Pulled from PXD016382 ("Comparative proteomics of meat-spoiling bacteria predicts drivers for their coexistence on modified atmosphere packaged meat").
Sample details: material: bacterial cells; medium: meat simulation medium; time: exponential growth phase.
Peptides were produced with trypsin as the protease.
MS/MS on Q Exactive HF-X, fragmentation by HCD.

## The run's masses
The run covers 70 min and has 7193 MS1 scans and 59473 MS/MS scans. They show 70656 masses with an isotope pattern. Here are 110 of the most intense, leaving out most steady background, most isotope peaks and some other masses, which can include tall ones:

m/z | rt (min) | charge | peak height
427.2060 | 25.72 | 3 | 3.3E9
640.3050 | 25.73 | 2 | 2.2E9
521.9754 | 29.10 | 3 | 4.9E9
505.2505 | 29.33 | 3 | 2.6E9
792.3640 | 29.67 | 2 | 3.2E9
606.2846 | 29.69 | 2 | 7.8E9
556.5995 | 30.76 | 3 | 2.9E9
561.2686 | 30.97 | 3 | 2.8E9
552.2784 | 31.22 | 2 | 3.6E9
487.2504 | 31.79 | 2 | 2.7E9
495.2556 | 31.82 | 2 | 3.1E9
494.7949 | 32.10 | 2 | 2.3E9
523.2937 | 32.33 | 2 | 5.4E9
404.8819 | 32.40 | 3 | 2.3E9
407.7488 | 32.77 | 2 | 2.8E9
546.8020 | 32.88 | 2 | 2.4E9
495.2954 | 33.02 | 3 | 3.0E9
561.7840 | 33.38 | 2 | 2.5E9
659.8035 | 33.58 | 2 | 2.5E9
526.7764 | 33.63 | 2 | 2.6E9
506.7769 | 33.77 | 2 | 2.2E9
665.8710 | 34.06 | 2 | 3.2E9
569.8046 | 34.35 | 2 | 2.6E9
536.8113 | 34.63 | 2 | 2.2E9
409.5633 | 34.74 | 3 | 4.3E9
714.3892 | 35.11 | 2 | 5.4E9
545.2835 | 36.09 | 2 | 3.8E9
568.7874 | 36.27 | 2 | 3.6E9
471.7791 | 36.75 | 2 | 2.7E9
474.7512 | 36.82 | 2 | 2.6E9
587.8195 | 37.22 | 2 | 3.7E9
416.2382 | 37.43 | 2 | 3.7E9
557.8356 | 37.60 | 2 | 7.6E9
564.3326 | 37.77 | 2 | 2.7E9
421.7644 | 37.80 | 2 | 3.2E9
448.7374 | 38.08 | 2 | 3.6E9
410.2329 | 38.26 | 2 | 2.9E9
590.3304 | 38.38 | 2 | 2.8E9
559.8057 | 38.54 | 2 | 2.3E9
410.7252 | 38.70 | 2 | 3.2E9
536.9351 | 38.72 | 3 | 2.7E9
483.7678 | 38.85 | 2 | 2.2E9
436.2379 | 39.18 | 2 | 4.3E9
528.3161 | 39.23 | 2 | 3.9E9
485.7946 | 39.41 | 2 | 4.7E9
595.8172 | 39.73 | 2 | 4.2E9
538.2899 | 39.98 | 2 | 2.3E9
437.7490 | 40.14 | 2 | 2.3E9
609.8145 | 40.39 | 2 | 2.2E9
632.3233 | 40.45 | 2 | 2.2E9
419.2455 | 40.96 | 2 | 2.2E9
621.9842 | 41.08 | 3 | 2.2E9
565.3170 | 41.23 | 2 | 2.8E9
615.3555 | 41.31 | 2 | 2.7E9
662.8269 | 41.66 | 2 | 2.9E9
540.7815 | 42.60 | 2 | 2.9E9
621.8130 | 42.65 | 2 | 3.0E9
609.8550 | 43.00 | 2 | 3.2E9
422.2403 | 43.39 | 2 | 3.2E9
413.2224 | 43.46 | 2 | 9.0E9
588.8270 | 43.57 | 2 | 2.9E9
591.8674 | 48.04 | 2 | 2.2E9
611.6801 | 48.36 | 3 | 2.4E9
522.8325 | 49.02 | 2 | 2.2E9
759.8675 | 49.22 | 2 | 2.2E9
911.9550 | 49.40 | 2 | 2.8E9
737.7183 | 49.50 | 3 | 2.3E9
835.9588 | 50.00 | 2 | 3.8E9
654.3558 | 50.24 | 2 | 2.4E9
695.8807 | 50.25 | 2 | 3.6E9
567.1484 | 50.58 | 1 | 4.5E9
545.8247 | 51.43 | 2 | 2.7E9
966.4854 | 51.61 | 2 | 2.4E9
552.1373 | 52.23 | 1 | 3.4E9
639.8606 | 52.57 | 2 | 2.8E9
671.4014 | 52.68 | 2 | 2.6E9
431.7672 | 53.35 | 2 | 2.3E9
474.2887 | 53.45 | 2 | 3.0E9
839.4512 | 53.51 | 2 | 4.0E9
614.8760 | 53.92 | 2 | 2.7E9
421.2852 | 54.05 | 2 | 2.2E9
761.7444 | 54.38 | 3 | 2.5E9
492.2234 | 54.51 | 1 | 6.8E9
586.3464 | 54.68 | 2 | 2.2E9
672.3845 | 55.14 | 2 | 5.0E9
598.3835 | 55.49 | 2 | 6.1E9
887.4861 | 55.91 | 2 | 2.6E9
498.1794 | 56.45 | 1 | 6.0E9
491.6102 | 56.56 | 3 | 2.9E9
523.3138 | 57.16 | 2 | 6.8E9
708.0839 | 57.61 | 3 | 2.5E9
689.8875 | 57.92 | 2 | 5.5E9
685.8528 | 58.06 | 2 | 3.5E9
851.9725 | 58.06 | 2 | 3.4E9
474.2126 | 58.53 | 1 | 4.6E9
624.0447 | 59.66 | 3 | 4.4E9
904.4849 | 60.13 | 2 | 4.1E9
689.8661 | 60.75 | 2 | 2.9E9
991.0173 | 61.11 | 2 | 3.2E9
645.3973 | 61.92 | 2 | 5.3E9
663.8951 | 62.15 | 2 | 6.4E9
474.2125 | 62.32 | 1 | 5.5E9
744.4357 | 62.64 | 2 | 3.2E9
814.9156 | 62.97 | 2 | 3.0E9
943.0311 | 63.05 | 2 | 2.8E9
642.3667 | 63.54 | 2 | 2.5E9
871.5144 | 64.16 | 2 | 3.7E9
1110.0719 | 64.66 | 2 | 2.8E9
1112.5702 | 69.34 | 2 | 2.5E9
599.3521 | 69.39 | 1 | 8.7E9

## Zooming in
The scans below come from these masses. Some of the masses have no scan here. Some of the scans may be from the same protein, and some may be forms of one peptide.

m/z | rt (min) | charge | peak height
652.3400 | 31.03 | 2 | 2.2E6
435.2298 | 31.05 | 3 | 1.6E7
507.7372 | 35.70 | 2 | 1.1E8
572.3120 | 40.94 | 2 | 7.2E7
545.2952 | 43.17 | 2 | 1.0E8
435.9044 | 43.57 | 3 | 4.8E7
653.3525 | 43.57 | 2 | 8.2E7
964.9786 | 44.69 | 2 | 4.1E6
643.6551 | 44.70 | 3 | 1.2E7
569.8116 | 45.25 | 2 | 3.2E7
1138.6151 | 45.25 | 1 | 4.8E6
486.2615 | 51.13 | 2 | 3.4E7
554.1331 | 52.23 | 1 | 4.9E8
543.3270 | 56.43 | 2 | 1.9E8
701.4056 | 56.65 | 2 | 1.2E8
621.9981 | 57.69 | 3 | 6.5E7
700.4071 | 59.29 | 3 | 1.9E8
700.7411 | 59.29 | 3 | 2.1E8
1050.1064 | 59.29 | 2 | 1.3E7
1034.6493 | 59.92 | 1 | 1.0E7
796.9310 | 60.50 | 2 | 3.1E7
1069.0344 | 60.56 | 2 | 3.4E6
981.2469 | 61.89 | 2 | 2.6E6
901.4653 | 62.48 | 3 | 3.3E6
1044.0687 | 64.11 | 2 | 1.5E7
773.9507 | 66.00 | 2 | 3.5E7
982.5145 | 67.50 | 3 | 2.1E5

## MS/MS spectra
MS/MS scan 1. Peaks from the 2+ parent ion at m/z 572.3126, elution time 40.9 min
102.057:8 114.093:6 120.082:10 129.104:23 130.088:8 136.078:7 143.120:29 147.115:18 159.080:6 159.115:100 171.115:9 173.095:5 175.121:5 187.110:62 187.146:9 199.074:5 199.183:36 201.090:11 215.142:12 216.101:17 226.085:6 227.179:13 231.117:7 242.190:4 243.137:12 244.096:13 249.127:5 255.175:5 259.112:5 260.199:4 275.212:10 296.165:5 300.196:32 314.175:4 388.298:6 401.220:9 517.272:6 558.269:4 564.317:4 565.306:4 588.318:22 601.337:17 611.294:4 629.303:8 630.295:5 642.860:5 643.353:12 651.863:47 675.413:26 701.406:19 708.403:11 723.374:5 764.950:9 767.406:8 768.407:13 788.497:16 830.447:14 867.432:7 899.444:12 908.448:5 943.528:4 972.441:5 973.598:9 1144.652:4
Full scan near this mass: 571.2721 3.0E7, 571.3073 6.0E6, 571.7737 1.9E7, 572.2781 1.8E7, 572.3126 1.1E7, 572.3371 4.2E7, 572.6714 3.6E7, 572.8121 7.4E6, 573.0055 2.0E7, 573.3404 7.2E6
Peptide: EALEIAENVR (0.90)
From: Aspartate--tRNA ligase (aspS, A0A7Z8CXB2)
Peak identities: {"a1+": 102.057, "a2+": 173.095, "y1+": 175.121, "b2+": 201.090, "b3-H2O+": 296.165, "b3+": 314.175, "y5+": 588.318, "y6+": 701.406, "y7+": 830.447, "y8+": 943.528}
Likely also present: SVLITGGNGQLGTELKK (3+, m/z 572.34): y1+ 147.115, b2+ 187.110, y2+ 275.212, b3+ 300.196, y3+ 388.298, y6+ 675.413, y7+ 788.497, y11+ 1144.652

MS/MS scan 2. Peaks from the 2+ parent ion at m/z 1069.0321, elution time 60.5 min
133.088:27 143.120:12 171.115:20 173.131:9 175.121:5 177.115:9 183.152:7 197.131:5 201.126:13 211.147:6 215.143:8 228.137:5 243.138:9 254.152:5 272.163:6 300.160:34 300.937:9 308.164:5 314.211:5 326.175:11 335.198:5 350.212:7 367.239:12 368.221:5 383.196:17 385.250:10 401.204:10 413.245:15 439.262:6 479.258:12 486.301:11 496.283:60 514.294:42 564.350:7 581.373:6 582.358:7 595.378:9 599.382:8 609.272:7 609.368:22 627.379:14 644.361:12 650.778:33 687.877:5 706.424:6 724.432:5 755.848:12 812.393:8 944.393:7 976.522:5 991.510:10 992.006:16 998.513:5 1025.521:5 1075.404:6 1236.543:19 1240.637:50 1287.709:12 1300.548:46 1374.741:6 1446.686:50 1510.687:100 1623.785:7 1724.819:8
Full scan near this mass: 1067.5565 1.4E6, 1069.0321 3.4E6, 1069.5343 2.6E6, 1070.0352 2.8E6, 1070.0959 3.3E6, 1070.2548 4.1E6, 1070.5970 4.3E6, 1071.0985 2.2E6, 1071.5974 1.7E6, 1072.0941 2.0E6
Peptide: GIEITLPLPQMGYDEAM(+15.99)SR (0.98)
From: Aspartate--tRNA ligase (aspS, A0A7Z8CXB2)
Peak identities: {"a2+": 143.120, "b2+": 171.115, "y1+": 175.121, "int LP-CO": 183.152, "int IT-H2O": 197.131, "int LP": 211.147, "int IT": 215.143, "int IE": 243.138, "a3+": 272.163, "b3+": 300.160, "a4+": 385.250, "b4+": 413.245, "a5+": 486.301, "b5-H2O+": 496.283, "b5+": 514.294, "a6+": 599.382, "y5+": 609.272, "b6-H2O+": 609.368, "b6+": 627.379, "y11++": 650.778, "b7-H2O+": 706.424, "b7+": 724.432, "y13++": 755.848, "y14++": 812.393, "y8+": 944.393, "y11-CH4SO+": 1236.543, "y11+": 1300.548, "y13-CH4SO+": 1446.686, "y13+": 1510.687, "y14+": 1623.785, "y15+": 1724.819}

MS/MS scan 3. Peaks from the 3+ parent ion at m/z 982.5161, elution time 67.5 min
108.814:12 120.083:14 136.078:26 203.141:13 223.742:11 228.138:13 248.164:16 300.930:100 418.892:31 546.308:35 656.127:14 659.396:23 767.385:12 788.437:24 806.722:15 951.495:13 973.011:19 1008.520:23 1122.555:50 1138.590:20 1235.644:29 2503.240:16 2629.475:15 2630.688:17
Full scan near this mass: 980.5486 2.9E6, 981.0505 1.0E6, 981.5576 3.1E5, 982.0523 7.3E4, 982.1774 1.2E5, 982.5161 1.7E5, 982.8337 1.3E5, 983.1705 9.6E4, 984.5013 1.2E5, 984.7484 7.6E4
Peptide: LTTSPGEVYAQAYDIVLNGYELGGGSLR as its M+2 isotope (0.90)
From: Aspartate--tRNA ligase (aspS, A0A7Z8CXB2)
Peak identities: {"immonium Y": 136.078, "int LN": 228.138, "y6+": 546.308, "y7+": 659.396, "b8-H2O+": 767.385, "y8+": 788.437, "y9+": 951.495, "y10+": 1008.520, "y11+": 1122.555, "y12+": 1235.644}

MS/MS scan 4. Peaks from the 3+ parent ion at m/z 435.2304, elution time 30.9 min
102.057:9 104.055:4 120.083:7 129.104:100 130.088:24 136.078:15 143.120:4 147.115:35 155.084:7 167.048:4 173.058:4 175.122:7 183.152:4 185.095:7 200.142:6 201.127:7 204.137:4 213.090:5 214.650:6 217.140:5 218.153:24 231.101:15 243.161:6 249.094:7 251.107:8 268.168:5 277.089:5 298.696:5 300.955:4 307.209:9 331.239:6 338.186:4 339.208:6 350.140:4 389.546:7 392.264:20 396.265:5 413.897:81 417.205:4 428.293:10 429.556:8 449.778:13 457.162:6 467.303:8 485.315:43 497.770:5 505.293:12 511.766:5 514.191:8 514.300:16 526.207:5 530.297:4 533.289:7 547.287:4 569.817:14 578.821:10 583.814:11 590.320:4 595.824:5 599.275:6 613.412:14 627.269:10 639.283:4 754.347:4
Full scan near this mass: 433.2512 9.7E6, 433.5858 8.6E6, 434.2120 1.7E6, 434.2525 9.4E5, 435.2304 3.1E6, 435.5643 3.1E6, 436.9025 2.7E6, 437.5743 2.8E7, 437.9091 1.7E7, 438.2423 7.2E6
Peptide: M(+15.99)EEDGLKGPIAK (0.99)
From: Aspartate--tRNA ligase (aspS, A0A7Z8CXB2)
Peak identities: {"immonium E": 102.057, "immonium M": 104.055, "y1-H2O+": 129.104, "y1-NH3+": 130.088, "y1+": 147.115, "int GP": 155.084, "int DG": 173.058, "y2-H2O+": 200.142, "y2-NH3+": 201.127, "b2-CH4SO+": 213.090, "y4++": 214.650, "y2+": 218.153, "y5++": 243.161, "a2+": 249.094, "int GPI": 268.168, "b2+": 277.089, "y6-NH3++": 298.696, "y6++": 307.209, "y3+": 331.239, "int GPIA": 339.208, "y8++": 392.264, "int LKGP": 396.265, "precursor-CH4SO+++": 413.897, "y4+": 428.293, "precursor-NH3+++": 429.556, "y9++": 449.778, "b4-CH4SO+": 457.162, "y5+": 485.315, "y10-H2O++": 505.293, "y10++": 514.300, "y11-H2O++": 569.817, "y11++": 578.821, "y6+": 613.412, "b6-CH4SO+": 627.269}

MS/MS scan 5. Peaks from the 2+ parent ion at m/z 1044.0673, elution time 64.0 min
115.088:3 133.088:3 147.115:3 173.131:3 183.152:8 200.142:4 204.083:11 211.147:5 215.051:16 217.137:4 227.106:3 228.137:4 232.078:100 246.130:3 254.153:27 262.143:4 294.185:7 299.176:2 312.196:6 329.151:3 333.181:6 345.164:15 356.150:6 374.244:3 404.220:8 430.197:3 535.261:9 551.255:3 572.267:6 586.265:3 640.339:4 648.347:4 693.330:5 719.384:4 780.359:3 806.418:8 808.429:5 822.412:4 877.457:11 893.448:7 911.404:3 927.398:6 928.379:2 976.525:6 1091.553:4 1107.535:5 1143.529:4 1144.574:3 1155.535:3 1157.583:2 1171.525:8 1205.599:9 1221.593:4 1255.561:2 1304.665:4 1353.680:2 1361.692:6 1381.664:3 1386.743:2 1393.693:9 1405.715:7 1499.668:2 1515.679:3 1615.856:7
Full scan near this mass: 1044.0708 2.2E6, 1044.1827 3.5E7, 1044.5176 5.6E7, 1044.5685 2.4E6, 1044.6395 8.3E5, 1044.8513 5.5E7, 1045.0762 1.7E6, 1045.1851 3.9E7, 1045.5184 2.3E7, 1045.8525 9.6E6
Peptide: NIATGMLEIEANEITILNK (0.90)
From: Aspartate--tRNA ligase (aspS, A0A7Z8CXB2)
Peak identities: {"y1+": 147.115, "a2+": 200.142, "b2+": 228.137, "b3+": 299.176, "y3+": 374.244}
Likely also present: AC(+57.02)IPEESIHSMPFPITVNDVASAIM(+15.99)AADK (3+, m/z 1044.18): b2+ 232.078, y2+ 262.143, y3+ 333.181, b3+ 345.164, y4+ 404.220, y5+ 551.255, y8+ 822.412, y9+ 893.448, y12+ 1221.593, b11+ 1255.561

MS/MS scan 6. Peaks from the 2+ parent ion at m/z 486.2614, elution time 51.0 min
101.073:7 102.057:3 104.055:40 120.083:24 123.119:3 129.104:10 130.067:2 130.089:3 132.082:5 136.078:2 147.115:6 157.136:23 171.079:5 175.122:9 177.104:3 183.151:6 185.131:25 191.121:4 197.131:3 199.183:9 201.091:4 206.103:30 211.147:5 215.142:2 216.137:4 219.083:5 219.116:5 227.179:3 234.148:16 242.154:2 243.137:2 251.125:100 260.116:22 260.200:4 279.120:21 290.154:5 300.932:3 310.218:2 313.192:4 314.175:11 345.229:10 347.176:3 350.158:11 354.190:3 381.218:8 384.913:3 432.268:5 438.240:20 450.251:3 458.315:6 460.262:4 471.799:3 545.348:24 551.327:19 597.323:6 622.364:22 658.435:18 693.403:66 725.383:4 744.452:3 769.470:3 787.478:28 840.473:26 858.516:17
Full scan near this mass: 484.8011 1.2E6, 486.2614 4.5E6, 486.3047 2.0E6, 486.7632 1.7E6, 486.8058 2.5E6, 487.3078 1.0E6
Peptide: MFAALGFSK (0.99)
From: Aspartate--tRNA ligase (aspS, A0A7Z8CXB2)
Peak identities: {"immonium M": 104.055, "immonium F": 120.083, "y1-H2O+": 129.104, "y1-NH3+": 130.089, "y1+": 147.115, "int FA-CO": 191.121, "y2-H2O+": 216.137, "int FA": 219.116, "y2+": 234.148, "int ALG": 242.154, "a2+": 251.125, "b2+": 279.120, "int FAA": 290.154, "int AALG": 313.192, "b3+": 350.158, "y3+": 381.218, "y4+": 438.240, "y5+": 551.327, "y6+": 622.364, "y7+": 693.403, "y8+": 840.473}
Likely also present: LAELSLGLR (2+, m/z 486.30): y1+ 175.122, b2+ 185.131, b3+ 314.175, y3+ 345.229, y4+ 458.315, y5+ 545.348, y6+ 658.435, y7+ 787.478, y8+ 858.516

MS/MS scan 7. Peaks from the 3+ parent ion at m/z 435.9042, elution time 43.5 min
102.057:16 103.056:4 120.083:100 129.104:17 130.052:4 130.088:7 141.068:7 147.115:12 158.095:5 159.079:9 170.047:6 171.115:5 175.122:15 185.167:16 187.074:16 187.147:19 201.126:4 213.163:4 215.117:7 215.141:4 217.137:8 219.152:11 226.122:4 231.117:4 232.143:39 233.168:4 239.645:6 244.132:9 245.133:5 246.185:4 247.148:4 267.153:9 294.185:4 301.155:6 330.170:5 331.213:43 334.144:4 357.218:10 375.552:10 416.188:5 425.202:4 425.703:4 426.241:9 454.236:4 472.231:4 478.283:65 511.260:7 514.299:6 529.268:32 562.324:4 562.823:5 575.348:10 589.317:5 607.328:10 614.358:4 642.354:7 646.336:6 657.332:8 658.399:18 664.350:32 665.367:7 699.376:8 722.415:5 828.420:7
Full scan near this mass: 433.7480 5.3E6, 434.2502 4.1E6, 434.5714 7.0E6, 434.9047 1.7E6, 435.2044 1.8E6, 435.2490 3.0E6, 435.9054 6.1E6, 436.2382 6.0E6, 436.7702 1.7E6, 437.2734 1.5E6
Peptide: KDIDGLGEFVGR (0.99)
From: Aspartate--tRNA ligase (aspS, A0A7Z8CXB2)
Peak identities: {"immonium E": 102.057, "immonium F": 120.083, "y1-NH3+": 158.095, "int GE-CO": 159.079, "int GL": 171.115, "y1+": 175.122, "int GE": 187.074, "y2-NH3+": 215.117, "int FV-CO": 219.152, "b2-H2O+": 226.122, "y2+": 232.143, "y4++": 239.645, "b2+": 244.132, "int FV": 247.148, "y3+": 331.213, "int GEF": 334.144, "b3+": 357.218, "b4-H2O+": 454.236, "y4+": 478.283, "b5-H2O+": 511.260, "b5+": 529.268, "y5-H2O+": 589.317, "y5+": 607.328, "a6+": 614.358, "b6+": 642.354, "y6-H2O+": 646.336, "y6+": 664.350, "b7+": 699.376, "b8+": 828.420}

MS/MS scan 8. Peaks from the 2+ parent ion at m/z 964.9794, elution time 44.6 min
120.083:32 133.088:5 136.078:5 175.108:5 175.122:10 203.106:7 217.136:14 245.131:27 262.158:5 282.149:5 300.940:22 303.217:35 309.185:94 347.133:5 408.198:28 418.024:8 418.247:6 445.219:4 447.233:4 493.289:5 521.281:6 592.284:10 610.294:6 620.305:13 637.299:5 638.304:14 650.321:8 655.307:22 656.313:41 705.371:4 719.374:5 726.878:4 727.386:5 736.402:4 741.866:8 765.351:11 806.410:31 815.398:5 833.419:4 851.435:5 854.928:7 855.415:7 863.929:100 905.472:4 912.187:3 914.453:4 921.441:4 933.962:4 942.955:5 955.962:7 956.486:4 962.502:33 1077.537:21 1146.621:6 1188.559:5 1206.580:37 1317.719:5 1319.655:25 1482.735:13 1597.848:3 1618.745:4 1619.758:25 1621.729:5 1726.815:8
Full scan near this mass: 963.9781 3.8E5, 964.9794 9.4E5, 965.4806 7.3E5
Peptide: TTPFYIEDGVSVSDDKR (0.99)
From: Aspartate--tRNA ligase (aspS, A0A7Z8CXB2)
Peak identities: {"immonium F": 120.083, "immonium Y": 136.078, "a2+": 175.108, "y1+": 175.122, "b2+": 203.106, "int PF-CO": 217.136, "int PF": 245.131, "b3-H2O+": 282.149, "y2+": 303.217, "int PFY": 408.198, "y3+": 418.247, "b4+": 447.233, "int PFYI": 521.281, "b5-H2O+": 592.284, "b5+": 610.294, "y5+": 620.305, "b6-H2O+": 705.371, "y6+": 719.374, "y13++": 741.866, "int PFYIED": 765.351, "y7+": 806.410, "y14++": 815.398, "y15-H2O++": 854.928, "y15-NH3++": 855.415, "y15++": 863.929, "y8+": 905.472, "y16++": 914.453, "precursor-H2O++": 955.962, "y9+": 962.502, "y10+": 1077.537, "y11-H2O+": 1188.559, "y11+": 1206.580, "y12+": 1319.655, "y13+": 1482.735, "y15+": 1726.815}

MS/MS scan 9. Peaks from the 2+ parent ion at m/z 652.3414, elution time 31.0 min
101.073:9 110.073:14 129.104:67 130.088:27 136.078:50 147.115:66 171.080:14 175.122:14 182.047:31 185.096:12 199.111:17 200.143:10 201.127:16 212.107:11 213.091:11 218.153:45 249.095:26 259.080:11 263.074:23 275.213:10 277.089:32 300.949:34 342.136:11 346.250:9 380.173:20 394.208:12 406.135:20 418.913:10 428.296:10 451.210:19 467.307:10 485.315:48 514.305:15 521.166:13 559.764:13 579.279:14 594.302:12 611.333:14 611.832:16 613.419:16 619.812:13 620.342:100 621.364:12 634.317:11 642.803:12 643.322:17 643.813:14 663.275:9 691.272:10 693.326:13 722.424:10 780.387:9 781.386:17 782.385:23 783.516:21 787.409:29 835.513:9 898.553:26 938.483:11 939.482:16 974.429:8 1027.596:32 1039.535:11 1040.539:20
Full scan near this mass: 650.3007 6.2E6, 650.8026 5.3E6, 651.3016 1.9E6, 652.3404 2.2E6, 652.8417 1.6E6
Same neutral mass as scan 4, in a different charge state and at about the same time. Recurring here: that scan's b2+, y1+, y2+, y4+, y5+, y6+ and y10++.
Peptide: M(+15.99)EEDGLKGPIAK (0.99)
From: Aspartate--tRNA ligase (aspS, A0A7Z8CXB2)
Peak identities: {"y1-H2O+": 129.104, "y1-NH3+": 130.088, "y1+": 147.115, "y2-H2O+": 200.143, "y2-NH3+": 201.127, "b2-CH4SO+": 213.091, "y2+": 218.153, "a2+": 249.095, "b2-H2O+": 259.080, "b2+": 277.089, "b3-CH4SO+": 342.136, "b3+": 406.135, "y4+": 428.296, "y5+": 485.315, "y10++": 514.305, "b4+": 521.166, "y6+": 613.419, "precursor-CH4SO++": 620.342, "a6+": 663.275, "b6+": 691.272, "y8+": 783.516, "y9+": 898.553, "y10+": 1027.596}

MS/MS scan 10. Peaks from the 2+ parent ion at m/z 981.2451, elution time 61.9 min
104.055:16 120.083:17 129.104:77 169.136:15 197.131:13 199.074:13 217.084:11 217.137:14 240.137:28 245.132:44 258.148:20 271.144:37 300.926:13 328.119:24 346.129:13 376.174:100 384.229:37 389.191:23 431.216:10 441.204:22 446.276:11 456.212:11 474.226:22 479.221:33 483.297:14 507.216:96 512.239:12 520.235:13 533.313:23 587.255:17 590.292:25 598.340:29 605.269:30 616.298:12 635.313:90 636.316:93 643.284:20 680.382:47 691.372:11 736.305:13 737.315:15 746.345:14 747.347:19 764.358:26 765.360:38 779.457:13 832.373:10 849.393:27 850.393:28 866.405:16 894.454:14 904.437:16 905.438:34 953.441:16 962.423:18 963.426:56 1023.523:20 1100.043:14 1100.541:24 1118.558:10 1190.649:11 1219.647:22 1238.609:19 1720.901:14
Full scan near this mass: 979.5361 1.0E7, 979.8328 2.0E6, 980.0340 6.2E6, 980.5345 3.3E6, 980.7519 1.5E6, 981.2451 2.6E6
Peptide: unknown

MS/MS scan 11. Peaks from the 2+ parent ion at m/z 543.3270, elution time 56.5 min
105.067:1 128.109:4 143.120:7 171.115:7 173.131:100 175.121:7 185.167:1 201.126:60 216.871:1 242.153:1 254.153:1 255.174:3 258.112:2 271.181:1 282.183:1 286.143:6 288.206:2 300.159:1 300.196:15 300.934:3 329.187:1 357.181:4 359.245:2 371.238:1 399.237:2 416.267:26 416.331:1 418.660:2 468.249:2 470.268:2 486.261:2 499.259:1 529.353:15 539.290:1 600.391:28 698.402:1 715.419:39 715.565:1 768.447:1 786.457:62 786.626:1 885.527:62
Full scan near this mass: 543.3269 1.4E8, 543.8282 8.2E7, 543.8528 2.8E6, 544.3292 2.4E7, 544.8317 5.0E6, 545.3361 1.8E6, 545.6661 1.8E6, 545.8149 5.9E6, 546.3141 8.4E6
Peptide: SIVADALGALR (0.99)
From: Aspartate--tRNA ligase (aspS, A0A7Z8CXB2)
Peak identities: {"int VA-CO": 143.120, "int VA": 171.115, "a2+": 173.131, "y1+": 175.121, "b2+": 201.126, "int ALG": 242.153, "int ADA": 258.112, "y2-NH3+": 271.181, "b3-H2O+": 282.183, "int VAD": 286.143, "y2+": 288.206, "int DAL": 300.159, "b3+": 300.196, "int VADA": 357.181, "y3+": 359.245, "b4+": 371.238, "y4-NH3+": 399.237, "y4+": 416.267, "b5-H2O+": 468.249, "b5+": 486.261, "y5+": 529.353, "b6-H2O+": 539.290, "y6+": 600.391, "y7+": 715.419, "y8-H2O+": 768.447, "y8+": 786.457, "y9+": 885.527}

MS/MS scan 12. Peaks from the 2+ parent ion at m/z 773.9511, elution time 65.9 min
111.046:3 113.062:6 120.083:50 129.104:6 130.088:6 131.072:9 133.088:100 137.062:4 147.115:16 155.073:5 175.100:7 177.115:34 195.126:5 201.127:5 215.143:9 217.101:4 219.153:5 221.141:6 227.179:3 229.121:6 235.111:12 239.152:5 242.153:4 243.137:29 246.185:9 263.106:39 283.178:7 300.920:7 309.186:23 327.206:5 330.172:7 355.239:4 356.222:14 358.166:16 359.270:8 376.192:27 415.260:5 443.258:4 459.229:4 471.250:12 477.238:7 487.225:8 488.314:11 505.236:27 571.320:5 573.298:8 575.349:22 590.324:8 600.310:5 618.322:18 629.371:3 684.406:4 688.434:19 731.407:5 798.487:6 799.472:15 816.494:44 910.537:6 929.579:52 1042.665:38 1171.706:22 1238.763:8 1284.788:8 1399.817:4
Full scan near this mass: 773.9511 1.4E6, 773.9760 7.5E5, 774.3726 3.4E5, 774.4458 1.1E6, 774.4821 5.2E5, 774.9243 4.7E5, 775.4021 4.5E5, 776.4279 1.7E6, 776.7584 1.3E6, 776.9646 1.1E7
Peptide: FDLELIQLSEIVK (0.99)
From: Aspartate--tRNA ligase (aspS, A0A7Z8CXB2)
Peak identities: {"immonium F": 120.083, "y1-H2O+": 129.104, "y1-NH3+": 130.088, "y1+": 147.115, "int LS": 201.127, "int LE-CO": 215.143, "int LI": 227.179, "int DL": 229.121, "a2+": 235.111, "int IQ": 242.153, "int LE": 243.137, "y2+": 246.185, "b2+": 263.106, "int LSE": 330.172, "int LIQ": 355.239, "int LEL": 356.222, "int DLE": 358.166, "y3+": 359.270, "b3+": 376.192, "int LSEI": 443.258, "int DLEL": 471.250, "a4+": 477.238, "b4-H2O+": 487.225, "y4+": 488.314, "b4+": 505.236, "y5+": 575.349, "a5+": 590.324, "b5-H2O+": 600.310, "b5+": 618.322, "y6+": 688.434, "b6+": 731.407, "y7-H2O+": 798.487, "y7-NH3+": 799.472, "y7+": 816.494, "y8+": 929.579, "y9+": 1042.665, "y10+": 1171.706, "y11+": 1284.788, "y12+": 1399.817}

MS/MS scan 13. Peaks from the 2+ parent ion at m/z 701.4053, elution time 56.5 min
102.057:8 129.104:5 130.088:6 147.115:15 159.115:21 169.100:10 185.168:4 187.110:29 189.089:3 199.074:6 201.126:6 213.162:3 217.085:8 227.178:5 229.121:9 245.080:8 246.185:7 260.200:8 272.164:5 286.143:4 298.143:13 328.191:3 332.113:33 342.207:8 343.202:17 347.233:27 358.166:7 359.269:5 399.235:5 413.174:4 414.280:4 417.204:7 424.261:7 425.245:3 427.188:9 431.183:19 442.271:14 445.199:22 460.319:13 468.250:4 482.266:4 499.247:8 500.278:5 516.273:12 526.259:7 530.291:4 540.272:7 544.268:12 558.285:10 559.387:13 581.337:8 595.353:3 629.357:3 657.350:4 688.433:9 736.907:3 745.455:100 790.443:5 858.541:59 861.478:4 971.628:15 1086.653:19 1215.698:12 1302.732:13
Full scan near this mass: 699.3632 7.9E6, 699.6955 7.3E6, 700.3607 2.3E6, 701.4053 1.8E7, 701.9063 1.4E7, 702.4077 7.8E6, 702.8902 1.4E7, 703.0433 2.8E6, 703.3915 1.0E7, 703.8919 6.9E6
Peptide: VSEDLLGEVITVK (0.99)
From: Aspartate--tRNA ligase (aspS, A0A7Z8CXB2)
Peak identities: {"immonium E": 102.057, "y1-H2O+": 129.104, "y1-NH3+": 130.088, "y1+": 147.115, "a2+": 159.115, "b2-H2O+": 169.100, "int VI-CO": 185.168, "b2+": 187.110, "int SE-CO": 189.089, "int SE-H2O": 199.074, "int TV": 201.126, "int VI": 213.162, "int SE": 217.085, "int LL": 227.178, "int DL": 229.121, "int ED": 245.080, "y2+": 246.185, "int GEV": 286.143, "b3-H2O+": 298.143, "int SED": 332.113, "int DLL": 342.207, "y3+": 347.233, "int EDL": 358.166, "b4-H2O+": 413.174, "b4+": 431.183, "int SEDL": 445.199, "y4+": 460.319, "a5+": 516.273, "b5-H2O+": 526.259, "b5+": 544.268, "y5+": 559.387, "a6+": 629.357, "b6+": 657.350, "y6+": 688.433, "y7+": 745.455, "y8+": 858.541, "y9+": 971.628, "y10+": 1086.653, "y11+": 1215.698, "y12+": 1302.732}

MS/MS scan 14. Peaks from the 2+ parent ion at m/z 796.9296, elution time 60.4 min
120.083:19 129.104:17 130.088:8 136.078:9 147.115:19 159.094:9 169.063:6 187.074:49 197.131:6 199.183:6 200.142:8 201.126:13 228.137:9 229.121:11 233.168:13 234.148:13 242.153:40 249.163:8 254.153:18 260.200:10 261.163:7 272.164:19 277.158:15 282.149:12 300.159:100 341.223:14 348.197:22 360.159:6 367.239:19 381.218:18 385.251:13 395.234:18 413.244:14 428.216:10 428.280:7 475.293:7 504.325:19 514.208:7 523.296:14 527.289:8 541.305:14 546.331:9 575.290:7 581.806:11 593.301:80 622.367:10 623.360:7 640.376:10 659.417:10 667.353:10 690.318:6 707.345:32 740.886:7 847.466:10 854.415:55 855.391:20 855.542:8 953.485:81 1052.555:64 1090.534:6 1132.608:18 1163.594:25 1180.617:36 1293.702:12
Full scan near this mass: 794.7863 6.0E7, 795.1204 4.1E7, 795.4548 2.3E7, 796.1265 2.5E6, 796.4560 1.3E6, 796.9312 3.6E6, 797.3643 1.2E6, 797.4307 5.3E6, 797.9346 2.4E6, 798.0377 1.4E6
Peptide: EGIIQVVFNPDFSK (0.99)
From: Aspartate--tRNA ligase (aspS, A0A7Z8CXB2)
Peak identities: {"immonium F": 120.083, "y1-H2O+": 129.104, "y1-NH3+": 130.088, "y1+": 147.115, "b2-H2O+": 169.063, "b2+": 187.074, "int QV-CO": 200.142, "int QV": 228.137, "y2+": 234.148, "int IQ": 242.153, "a3+": 272.164, "b3-H2O+": 282.149, "b3+": 300.159, "int IQV": 341.223, "int PDF": 360.159, "y3+": 381.218, "a4+": 385.251, "b4-H2O+": 395.234, "b4+": 413.244, "b5-H2O+": 523.296, "b5+": 541.305, "y5-H2O+": 575.290, "y10-H2O++": 581.806, "y5+": 593.301, "b6-H2O+": 622.367, "b6+": 640.376, "y6-NH3+": 690.318, "y6+": 707.345, "y7+": 854.415, "y8+": 953.485, "y9+": 1052.555, "y10-NH3+": 1163.594, "y10+": 1180.617, "y11+": 1293.702}

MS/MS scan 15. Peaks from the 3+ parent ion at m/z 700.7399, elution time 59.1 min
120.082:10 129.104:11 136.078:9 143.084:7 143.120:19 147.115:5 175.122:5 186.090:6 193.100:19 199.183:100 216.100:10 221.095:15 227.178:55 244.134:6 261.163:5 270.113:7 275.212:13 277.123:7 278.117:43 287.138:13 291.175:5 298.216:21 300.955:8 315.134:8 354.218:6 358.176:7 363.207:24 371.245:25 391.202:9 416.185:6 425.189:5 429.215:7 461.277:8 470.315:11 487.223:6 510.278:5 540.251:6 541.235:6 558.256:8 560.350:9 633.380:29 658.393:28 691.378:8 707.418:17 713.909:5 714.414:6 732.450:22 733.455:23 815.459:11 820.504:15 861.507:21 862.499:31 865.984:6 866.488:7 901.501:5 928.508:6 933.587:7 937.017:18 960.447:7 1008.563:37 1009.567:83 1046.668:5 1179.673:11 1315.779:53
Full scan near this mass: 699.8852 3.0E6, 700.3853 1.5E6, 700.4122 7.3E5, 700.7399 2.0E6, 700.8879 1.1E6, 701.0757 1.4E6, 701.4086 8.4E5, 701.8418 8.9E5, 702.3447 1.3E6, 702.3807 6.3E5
Peptide: LIAATNAEPGDLLLFVADKK as its M+1 isotope (0.99)
From: Aspartate--tRNA ligase (aspS, A0A7Z8CXB2)
Peak identities: {"immonium F": 120.082, "y1-H2O+": 129.104, "y1+": 147.115, "a2+": 199.183, "b2+": 227.178, "int AAT": 244.134, "int PGD": 270.113, "y2+": 275.212, "int ATN": 287.138, "b3+": 298.216, "int NAE": 315.134, "int AATN": 358.176, "int TNAE": 416.185, "y4+": 461.277, "y5+": 560.350, "y12++": 658.393, "y6+": 707.418, "y13-H2O++": 713.909, "y13-H2O++ 13C": 714.414, "y15++": 815.459, "y7+": 820.504, "y16++": 865.984, "y16++ 13C": 866.488, "y17++": 901.501, "y18-NH3++": 928.508, "y8+": 933.587, "y18++": 937.017, "y9+": 1046.668, "y12+": 1315.779}

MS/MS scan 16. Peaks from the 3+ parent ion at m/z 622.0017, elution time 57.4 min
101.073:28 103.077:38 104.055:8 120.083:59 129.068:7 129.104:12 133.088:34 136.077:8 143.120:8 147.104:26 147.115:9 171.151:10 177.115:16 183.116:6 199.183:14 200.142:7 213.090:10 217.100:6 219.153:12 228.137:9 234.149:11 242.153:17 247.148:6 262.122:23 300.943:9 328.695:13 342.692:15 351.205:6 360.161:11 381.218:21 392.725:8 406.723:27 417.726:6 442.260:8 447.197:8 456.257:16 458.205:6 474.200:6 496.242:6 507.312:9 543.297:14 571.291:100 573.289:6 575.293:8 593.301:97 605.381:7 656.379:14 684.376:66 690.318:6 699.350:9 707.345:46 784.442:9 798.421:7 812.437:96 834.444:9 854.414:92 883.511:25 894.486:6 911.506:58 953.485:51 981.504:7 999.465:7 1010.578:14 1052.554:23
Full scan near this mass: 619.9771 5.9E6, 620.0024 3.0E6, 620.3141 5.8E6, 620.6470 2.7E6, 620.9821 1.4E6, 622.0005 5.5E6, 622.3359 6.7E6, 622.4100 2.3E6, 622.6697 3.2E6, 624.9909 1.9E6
Against scan 14, the neutral mass is about 271.14 Da heavier. Shared peaks include scan 14's y1+, y2+, y3+, y5+, y6+, y7+, y8+ and y9+. Moved by the same mass: scan 14's b2+ to 458.205 (b4+ here), b3+ to 571.291 (b5+ here), b4+ to 684.376 (b6+ here), b5+ to 812.437 (b7+ here), b6+ to 911.506 (b8+ here).
Peptide: DREGIIQVVFNPDFSK (0.99)
From: Aspartate--tRNA ligase (aspS, A0A7Z8CXB2)
Peak identities: {"immonium Q": 101.073, "immonium F": 120.083, "y1-H2O+": 129.104, "y1+": 147.115, "int QV-CO": 200.142, "int PD": 213.090, "int VF-CO": 219.153, "int QV": 228.137, "y2+": 234.149, "int IQ": 242.153, "int VF": 247.148, "int FN": 262.122, "b6++": 342.692, "int PDF": 360.161, "y3+": 381.218, "b7++": 406.723, "b8++": 456.257, "b4+": 458.205, "y4+": 496.242, "a5+": 543.297, "b5+": 571.291, "y5-H2O+": 575.293, "y5+": 593.301, "a6+": 656.379, "b6+": 684.376, "y6-NH3+": 690.318, "y6+": 707.345, "a7+": 784.442, "b7+": 812.437, "y7+": 854.414, "a8+": 883.511, "b8-NH3+": 894.486, "b8+": 911.506, "y8+": 953.485, "b9+": 1010.578, "y9+": 1052.554}

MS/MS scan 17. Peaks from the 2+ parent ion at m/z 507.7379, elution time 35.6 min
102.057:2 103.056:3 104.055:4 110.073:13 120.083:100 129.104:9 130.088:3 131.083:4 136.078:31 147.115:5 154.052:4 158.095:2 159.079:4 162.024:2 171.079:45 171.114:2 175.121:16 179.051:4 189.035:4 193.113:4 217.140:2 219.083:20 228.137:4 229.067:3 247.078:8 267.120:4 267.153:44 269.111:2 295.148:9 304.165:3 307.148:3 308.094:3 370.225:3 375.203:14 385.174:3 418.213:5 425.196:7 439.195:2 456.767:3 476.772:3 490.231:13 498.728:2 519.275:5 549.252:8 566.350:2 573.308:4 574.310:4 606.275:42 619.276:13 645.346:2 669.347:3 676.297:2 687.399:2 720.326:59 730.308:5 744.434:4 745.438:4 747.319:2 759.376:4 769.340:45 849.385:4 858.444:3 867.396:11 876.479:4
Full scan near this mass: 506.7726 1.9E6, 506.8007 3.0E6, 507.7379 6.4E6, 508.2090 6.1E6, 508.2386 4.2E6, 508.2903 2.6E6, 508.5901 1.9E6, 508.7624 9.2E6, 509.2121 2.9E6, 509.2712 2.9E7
Peptide: FFTEDAER (0.99)
From: Aspartate--tRNA ligase (aspS, A0A7Z8CXB2)
Peak identities: {"immonium E": 102.057, "immonium F": 120.083, "y1-NH3+": 158.095, "y1+": 175.121, "a2+": 267.153, "b2+": 295.148, "y2+": 304.165, "y3+": 375.203, "y7-H2O++": 425.196, "y4+": 490.231, "precursor-H2O++": 498.728, "y5+": 619.276, "y6+": 720.326, "y7-H2O+": 849.385, "y7+": 867.396}

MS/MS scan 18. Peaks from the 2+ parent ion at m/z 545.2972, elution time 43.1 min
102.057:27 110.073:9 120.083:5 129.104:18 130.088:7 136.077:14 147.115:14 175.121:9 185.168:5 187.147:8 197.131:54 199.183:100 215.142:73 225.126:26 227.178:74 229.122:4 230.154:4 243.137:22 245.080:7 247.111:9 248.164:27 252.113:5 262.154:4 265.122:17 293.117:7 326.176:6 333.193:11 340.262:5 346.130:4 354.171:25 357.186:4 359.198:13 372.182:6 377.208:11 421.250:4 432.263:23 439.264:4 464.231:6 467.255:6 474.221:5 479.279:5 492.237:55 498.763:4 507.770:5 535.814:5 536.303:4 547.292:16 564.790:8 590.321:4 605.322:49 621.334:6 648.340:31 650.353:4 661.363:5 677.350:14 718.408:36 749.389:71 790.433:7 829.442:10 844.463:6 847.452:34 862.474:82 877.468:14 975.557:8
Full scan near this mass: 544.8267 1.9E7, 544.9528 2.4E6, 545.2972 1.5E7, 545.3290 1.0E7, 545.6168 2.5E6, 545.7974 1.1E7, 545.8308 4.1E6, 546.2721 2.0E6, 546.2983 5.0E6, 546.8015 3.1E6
Peptide: ELELIDETK (0.99)
From: Aspartate--tRNA ligase (aspS, A0A7Z8CXB2)
Peak identities: {"a1+": 102.057, "y1-H2O+": 129.104, "y1-NH3+": 130.088, "y1+": 147.115, "a2+": 215.142, "b2-H2O+": 225.126, "y2-H2O+": 230.154, "b2+": 243.137, "y2+": 248.164, "int DET": 346.130, "b3-H2O+": 354.171, "y3-H2O+": 359.198, "b3+": 372.182, "y3+": 377.208, "b4-H2O+": 467.255, "y4-H2O+": 474.221, "y4+": 492.237, "y5+": 605.322, "y6+": 718.408, "y7-H2O+": 829.442, "y7+": 847.452}
Likely also present: LLLTTDVASR (2+, m/z 544.83): y1+ 175.121, b2+ 227.178, y2+ 262.154, y3+ 333.193, b3+ 340.262, y4+ 432.263, y5+ 547.292, y6+ 648.340, y7+ 749.389, y8+ 862.474, y9+ 975.557

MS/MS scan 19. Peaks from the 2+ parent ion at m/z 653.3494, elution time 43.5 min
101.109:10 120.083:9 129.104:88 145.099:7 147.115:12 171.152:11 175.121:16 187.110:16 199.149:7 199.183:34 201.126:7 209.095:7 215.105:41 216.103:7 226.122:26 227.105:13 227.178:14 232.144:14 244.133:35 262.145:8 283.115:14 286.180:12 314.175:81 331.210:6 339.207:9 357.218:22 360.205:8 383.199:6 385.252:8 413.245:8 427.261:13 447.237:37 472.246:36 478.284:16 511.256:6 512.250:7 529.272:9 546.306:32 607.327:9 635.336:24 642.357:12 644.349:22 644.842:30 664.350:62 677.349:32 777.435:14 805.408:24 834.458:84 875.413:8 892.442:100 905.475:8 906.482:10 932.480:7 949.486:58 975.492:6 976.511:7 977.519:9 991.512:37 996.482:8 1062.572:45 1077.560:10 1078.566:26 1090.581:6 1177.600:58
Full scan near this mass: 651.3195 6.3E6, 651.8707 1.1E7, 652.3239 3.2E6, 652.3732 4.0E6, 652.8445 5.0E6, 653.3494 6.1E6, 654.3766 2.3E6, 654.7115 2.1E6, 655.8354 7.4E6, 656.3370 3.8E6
The same neutral mass as scan 7, at another charge and at about the same time. The peaks in common include that scan's b3+, b6+, y1+, y2+, y3+, y4+, y5+ and y6+.
Peptide: KDIDGLGEFVGR (0.90)
From: Aspartate--tRNA ligase (aspS, A0A7Z8CXB2)
Peak identities: {"a1+": 101.109, "immonium F": 120.083, "y1+": 175.121, "b2-H2O+": 226.122, "b2-NH3+": 227.105, "y2+": 232.144, "b2+": 244.133, "y3+": 331.210, "b3-H2O+": 339.207, "b3+": 357.218, "b4+": 472.246, "y4+": 478.284, "b5-H2O+": 511.256, "b10-NH3++": 529.272, "y5+": 607.327, "b6+": 642.357, "precursor-H2O++": 644.349, "precursor-NH3++": 644.842, "y6+": 664.350, "y7+": 777.435, "y8+": 834.458, "y9+": 949.486, "b9+": 975.492, "y10+": 1062.572, "y11+": 1177.600}
Likely also present: VDVVSQMVSANR (2+, m/z 652.84): b2+ 215.105, b3+ 314.175, y3+ 360.205, b4+ 413.245, y4+ 447.237, y5+ 546.306, y6+ 677.349, y7+ 805.408, y8+ 892.442, y9+ 991.512, y10+ 1090.581

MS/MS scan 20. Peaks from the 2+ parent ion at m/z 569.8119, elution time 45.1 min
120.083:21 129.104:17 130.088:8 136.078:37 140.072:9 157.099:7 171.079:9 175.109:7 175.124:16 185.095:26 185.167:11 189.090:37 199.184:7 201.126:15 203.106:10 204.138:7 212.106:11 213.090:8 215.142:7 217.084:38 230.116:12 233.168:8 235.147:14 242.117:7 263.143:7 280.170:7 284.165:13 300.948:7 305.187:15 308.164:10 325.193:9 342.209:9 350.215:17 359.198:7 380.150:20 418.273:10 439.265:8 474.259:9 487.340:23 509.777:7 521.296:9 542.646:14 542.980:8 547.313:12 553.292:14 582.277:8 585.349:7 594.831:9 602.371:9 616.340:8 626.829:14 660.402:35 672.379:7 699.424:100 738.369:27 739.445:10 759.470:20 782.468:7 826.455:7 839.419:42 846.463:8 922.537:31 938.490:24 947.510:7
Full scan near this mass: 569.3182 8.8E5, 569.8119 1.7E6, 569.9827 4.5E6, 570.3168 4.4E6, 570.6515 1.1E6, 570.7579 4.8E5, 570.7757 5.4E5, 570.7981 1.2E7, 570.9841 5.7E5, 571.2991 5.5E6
Peptide: SEYVLEITGK (0.99)
From: Aspartate--tRNA ligase (aspS, A0A7Z8CXB2)
Peak identities: {"y1-H2O+": 129.104, "y1-NH3+": 130.088, "immonium Y": 136.078, "a2+": 189.090, "y2+": 204.138, "b2+": 217.084, "y3+": 305.187, "int VLE": 342.209, "b3+": 380.150, "y4+": 418.273, "y5+": 547.313, "y6+": 660.402, "y7+": 759.470, "y8+": 922.537}

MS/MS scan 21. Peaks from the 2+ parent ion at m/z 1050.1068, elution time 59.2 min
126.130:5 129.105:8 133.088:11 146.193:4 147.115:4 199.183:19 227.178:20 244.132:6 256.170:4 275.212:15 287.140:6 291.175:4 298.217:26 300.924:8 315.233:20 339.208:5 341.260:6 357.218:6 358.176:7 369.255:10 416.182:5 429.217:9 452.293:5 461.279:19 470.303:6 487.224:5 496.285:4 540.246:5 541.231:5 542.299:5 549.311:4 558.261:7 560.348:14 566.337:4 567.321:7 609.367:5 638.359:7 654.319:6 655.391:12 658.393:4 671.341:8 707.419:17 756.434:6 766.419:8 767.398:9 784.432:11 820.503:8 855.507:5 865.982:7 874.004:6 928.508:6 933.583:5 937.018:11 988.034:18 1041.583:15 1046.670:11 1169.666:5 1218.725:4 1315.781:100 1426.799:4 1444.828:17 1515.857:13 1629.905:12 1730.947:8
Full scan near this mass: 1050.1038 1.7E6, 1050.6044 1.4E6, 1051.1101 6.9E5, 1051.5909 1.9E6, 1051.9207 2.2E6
Peptide: LIAATNAEPGDLLLFVADKK (0.99)
From: Aspartate--tRNA ligase (aspS, A0A7Z8CXB2)
Peak identities: {"y1-H2O+": 129.105, "y1+": 147.115, "a2+": 199.183, "b2+": 227.178, "int DK": 244.132, "int IAA": 256.170, "y2+": 275.212, "int ATN": 287.140, "b3+": 298.217, "a4+": 341.260, "int IAAT": 357.218, "int AATN": 358.176, "b4+": 369.255, "int TNAE": 416.182, "b5-H2O+": 452.293, "y4+": 461.279, "b5+": 470.303, "int PGDLL": 496.285, "y5+": 560.348, "b6-H2O+": 566.337, "b6-NH3+": 567.321, "int PGDLLL": 609.367, "b7-NH3+": 638.359, "b7+": 655.391, "y12++": 658.393, "y6+": 707.419, "a8+": 756.434, "b8-H2O+": 766.419, "b8-NH3+": 767.398, "b8+": 784.432, "y7+": 820.503, "y16++": 865.982, "y18-NH3++": 928.508, "y8+": 933.583, "y18++": 937.018, "precursor-NH3++": 1041.583, "y9+": 1046.670, "y11+": 1218.725, "y12+": 1315.781, "y13+": 1444.828, "y14+": 1515.857, "y15+": 1629.905, "y16+": 1730.947}

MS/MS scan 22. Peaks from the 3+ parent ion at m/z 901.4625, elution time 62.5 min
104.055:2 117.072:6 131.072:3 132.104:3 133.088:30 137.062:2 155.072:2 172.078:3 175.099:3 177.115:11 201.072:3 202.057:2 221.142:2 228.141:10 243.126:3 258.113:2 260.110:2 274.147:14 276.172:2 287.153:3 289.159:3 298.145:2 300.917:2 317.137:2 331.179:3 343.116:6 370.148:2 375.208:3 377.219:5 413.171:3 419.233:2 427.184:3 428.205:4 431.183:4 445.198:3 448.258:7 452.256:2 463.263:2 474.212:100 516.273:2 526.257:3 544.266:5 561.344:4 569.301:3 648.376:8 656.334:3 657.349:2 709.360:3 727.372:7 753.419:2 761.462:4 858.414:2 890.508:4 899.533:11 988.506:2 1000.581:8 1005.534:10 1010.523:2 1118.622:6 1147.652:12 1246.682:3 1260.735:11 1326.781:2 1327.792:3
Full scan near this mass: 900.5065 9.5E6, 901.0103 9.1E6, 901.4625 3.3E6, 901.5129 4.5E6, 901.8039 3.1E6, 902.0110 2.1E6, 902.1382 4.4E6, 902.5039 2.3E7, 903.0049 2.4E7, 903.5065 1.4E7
Peptide: AADPLTSAPSVVSEMQLDELSIATTR (0.90)
From: Aspartate--tRNA ligase (aspS, A0A7Z8CXB2)
Peak identities: {"immonium M": 104.055, "b3+": 258.113, "y2+": 276.172, "y3+": 377.219, "y4+": 448.258, "y5+": 561.344, "b6+": 569.301, "y6+": 648.376, "b7+": 656.334, "b8-H2O+": 709.360, "b8+": 727.372, "y7+": 761.462, "y8+": 890.508, "y9+": 1005.534, "b11+": 1010.523, "y10+": 1118.622, "y11+": 1246.682}

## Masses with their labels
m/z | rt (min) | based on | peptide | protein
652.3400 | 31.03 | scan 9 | M(+15.99)EEDGLKGPIAK | aspS
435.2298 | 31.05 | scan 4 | M(+15.99)EEDGLKGPIAK | aspS
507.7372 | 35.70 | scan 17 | FFTEDAER | aspS
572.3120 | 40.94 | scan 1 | EALEIAENVR | aspS
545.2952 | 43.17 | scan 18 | ELELIDETK | aspS
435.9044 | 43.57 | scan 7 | KDIDGLGEFVGR | aspS
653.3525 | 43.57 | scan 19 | KDIDGLGEFVGR | aspS
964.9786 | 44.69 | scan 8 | TTPFYIEDGVSVSDDKR | aspS
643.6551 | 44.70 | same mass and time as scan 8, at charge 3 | TTPFYIEDGVSVSDDKR | aspS
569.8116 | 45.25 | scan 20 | SEYVLEITGK | aspS
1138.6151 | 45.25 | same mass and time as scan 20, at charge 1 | SEYVLEITGK | aspS
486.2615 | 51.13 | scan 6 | MFAALGFSK | aspS
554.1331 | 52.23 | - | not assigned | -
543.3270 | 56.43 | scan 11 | SIVADALGALR | aspS
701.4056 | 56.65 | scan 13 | VSEDLLGEVITVK | aspS
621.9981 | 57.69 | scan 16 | DREGIIQVVFNPDFSK | aspS
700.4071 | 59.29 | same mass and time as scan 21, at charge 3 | LIAATNAEPGDLLLFVADKK | aspS
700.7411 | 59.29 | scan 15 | LIAATNAEPGDLLLFVADKK as its M+1 isotope | aspS
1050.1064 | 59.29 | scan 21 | LIAATNAEPGDLLLFVADKK | aspS
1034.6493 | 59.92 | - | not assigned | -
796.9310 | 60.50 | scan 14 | EGIIQVVFNPDFSK | aspS
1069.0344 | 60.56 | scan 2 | GIEITLPLPQMGYDEAM(+15.99)SR | aspS
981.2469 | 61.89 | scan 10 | not assigned | -
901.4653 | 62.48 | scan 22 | AADPLTSAPSVVSEMQLDELSIATTR | aspS
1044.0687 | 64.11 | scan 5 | NIATGMLEIEANEITILNK | aspS
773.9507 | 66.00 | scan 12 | FDLELIQLSEIVK | aspS
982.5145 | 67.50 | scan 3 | LTTSPGEVYAQAYDIVLNGYELGGGSLR as its M+2 isotope | aspS

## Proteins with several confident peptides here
- Scans 1, 2, 3, 4, 5, 6, 7, 8, 9, 11, 12, 13, 14, 15, 16, 17, 18, 19, 20, 21 and 22: 18 peptides of Aspartate--tRNA ligase (aspS, A0A7Z8CXB2). These scans cover residues 11-23, 42-77, 89-107, 110-126, 266-284, 294-306, 338-349, 360-410, 416-424, 463-490, 500-508 and 561-586 of its 595 residues.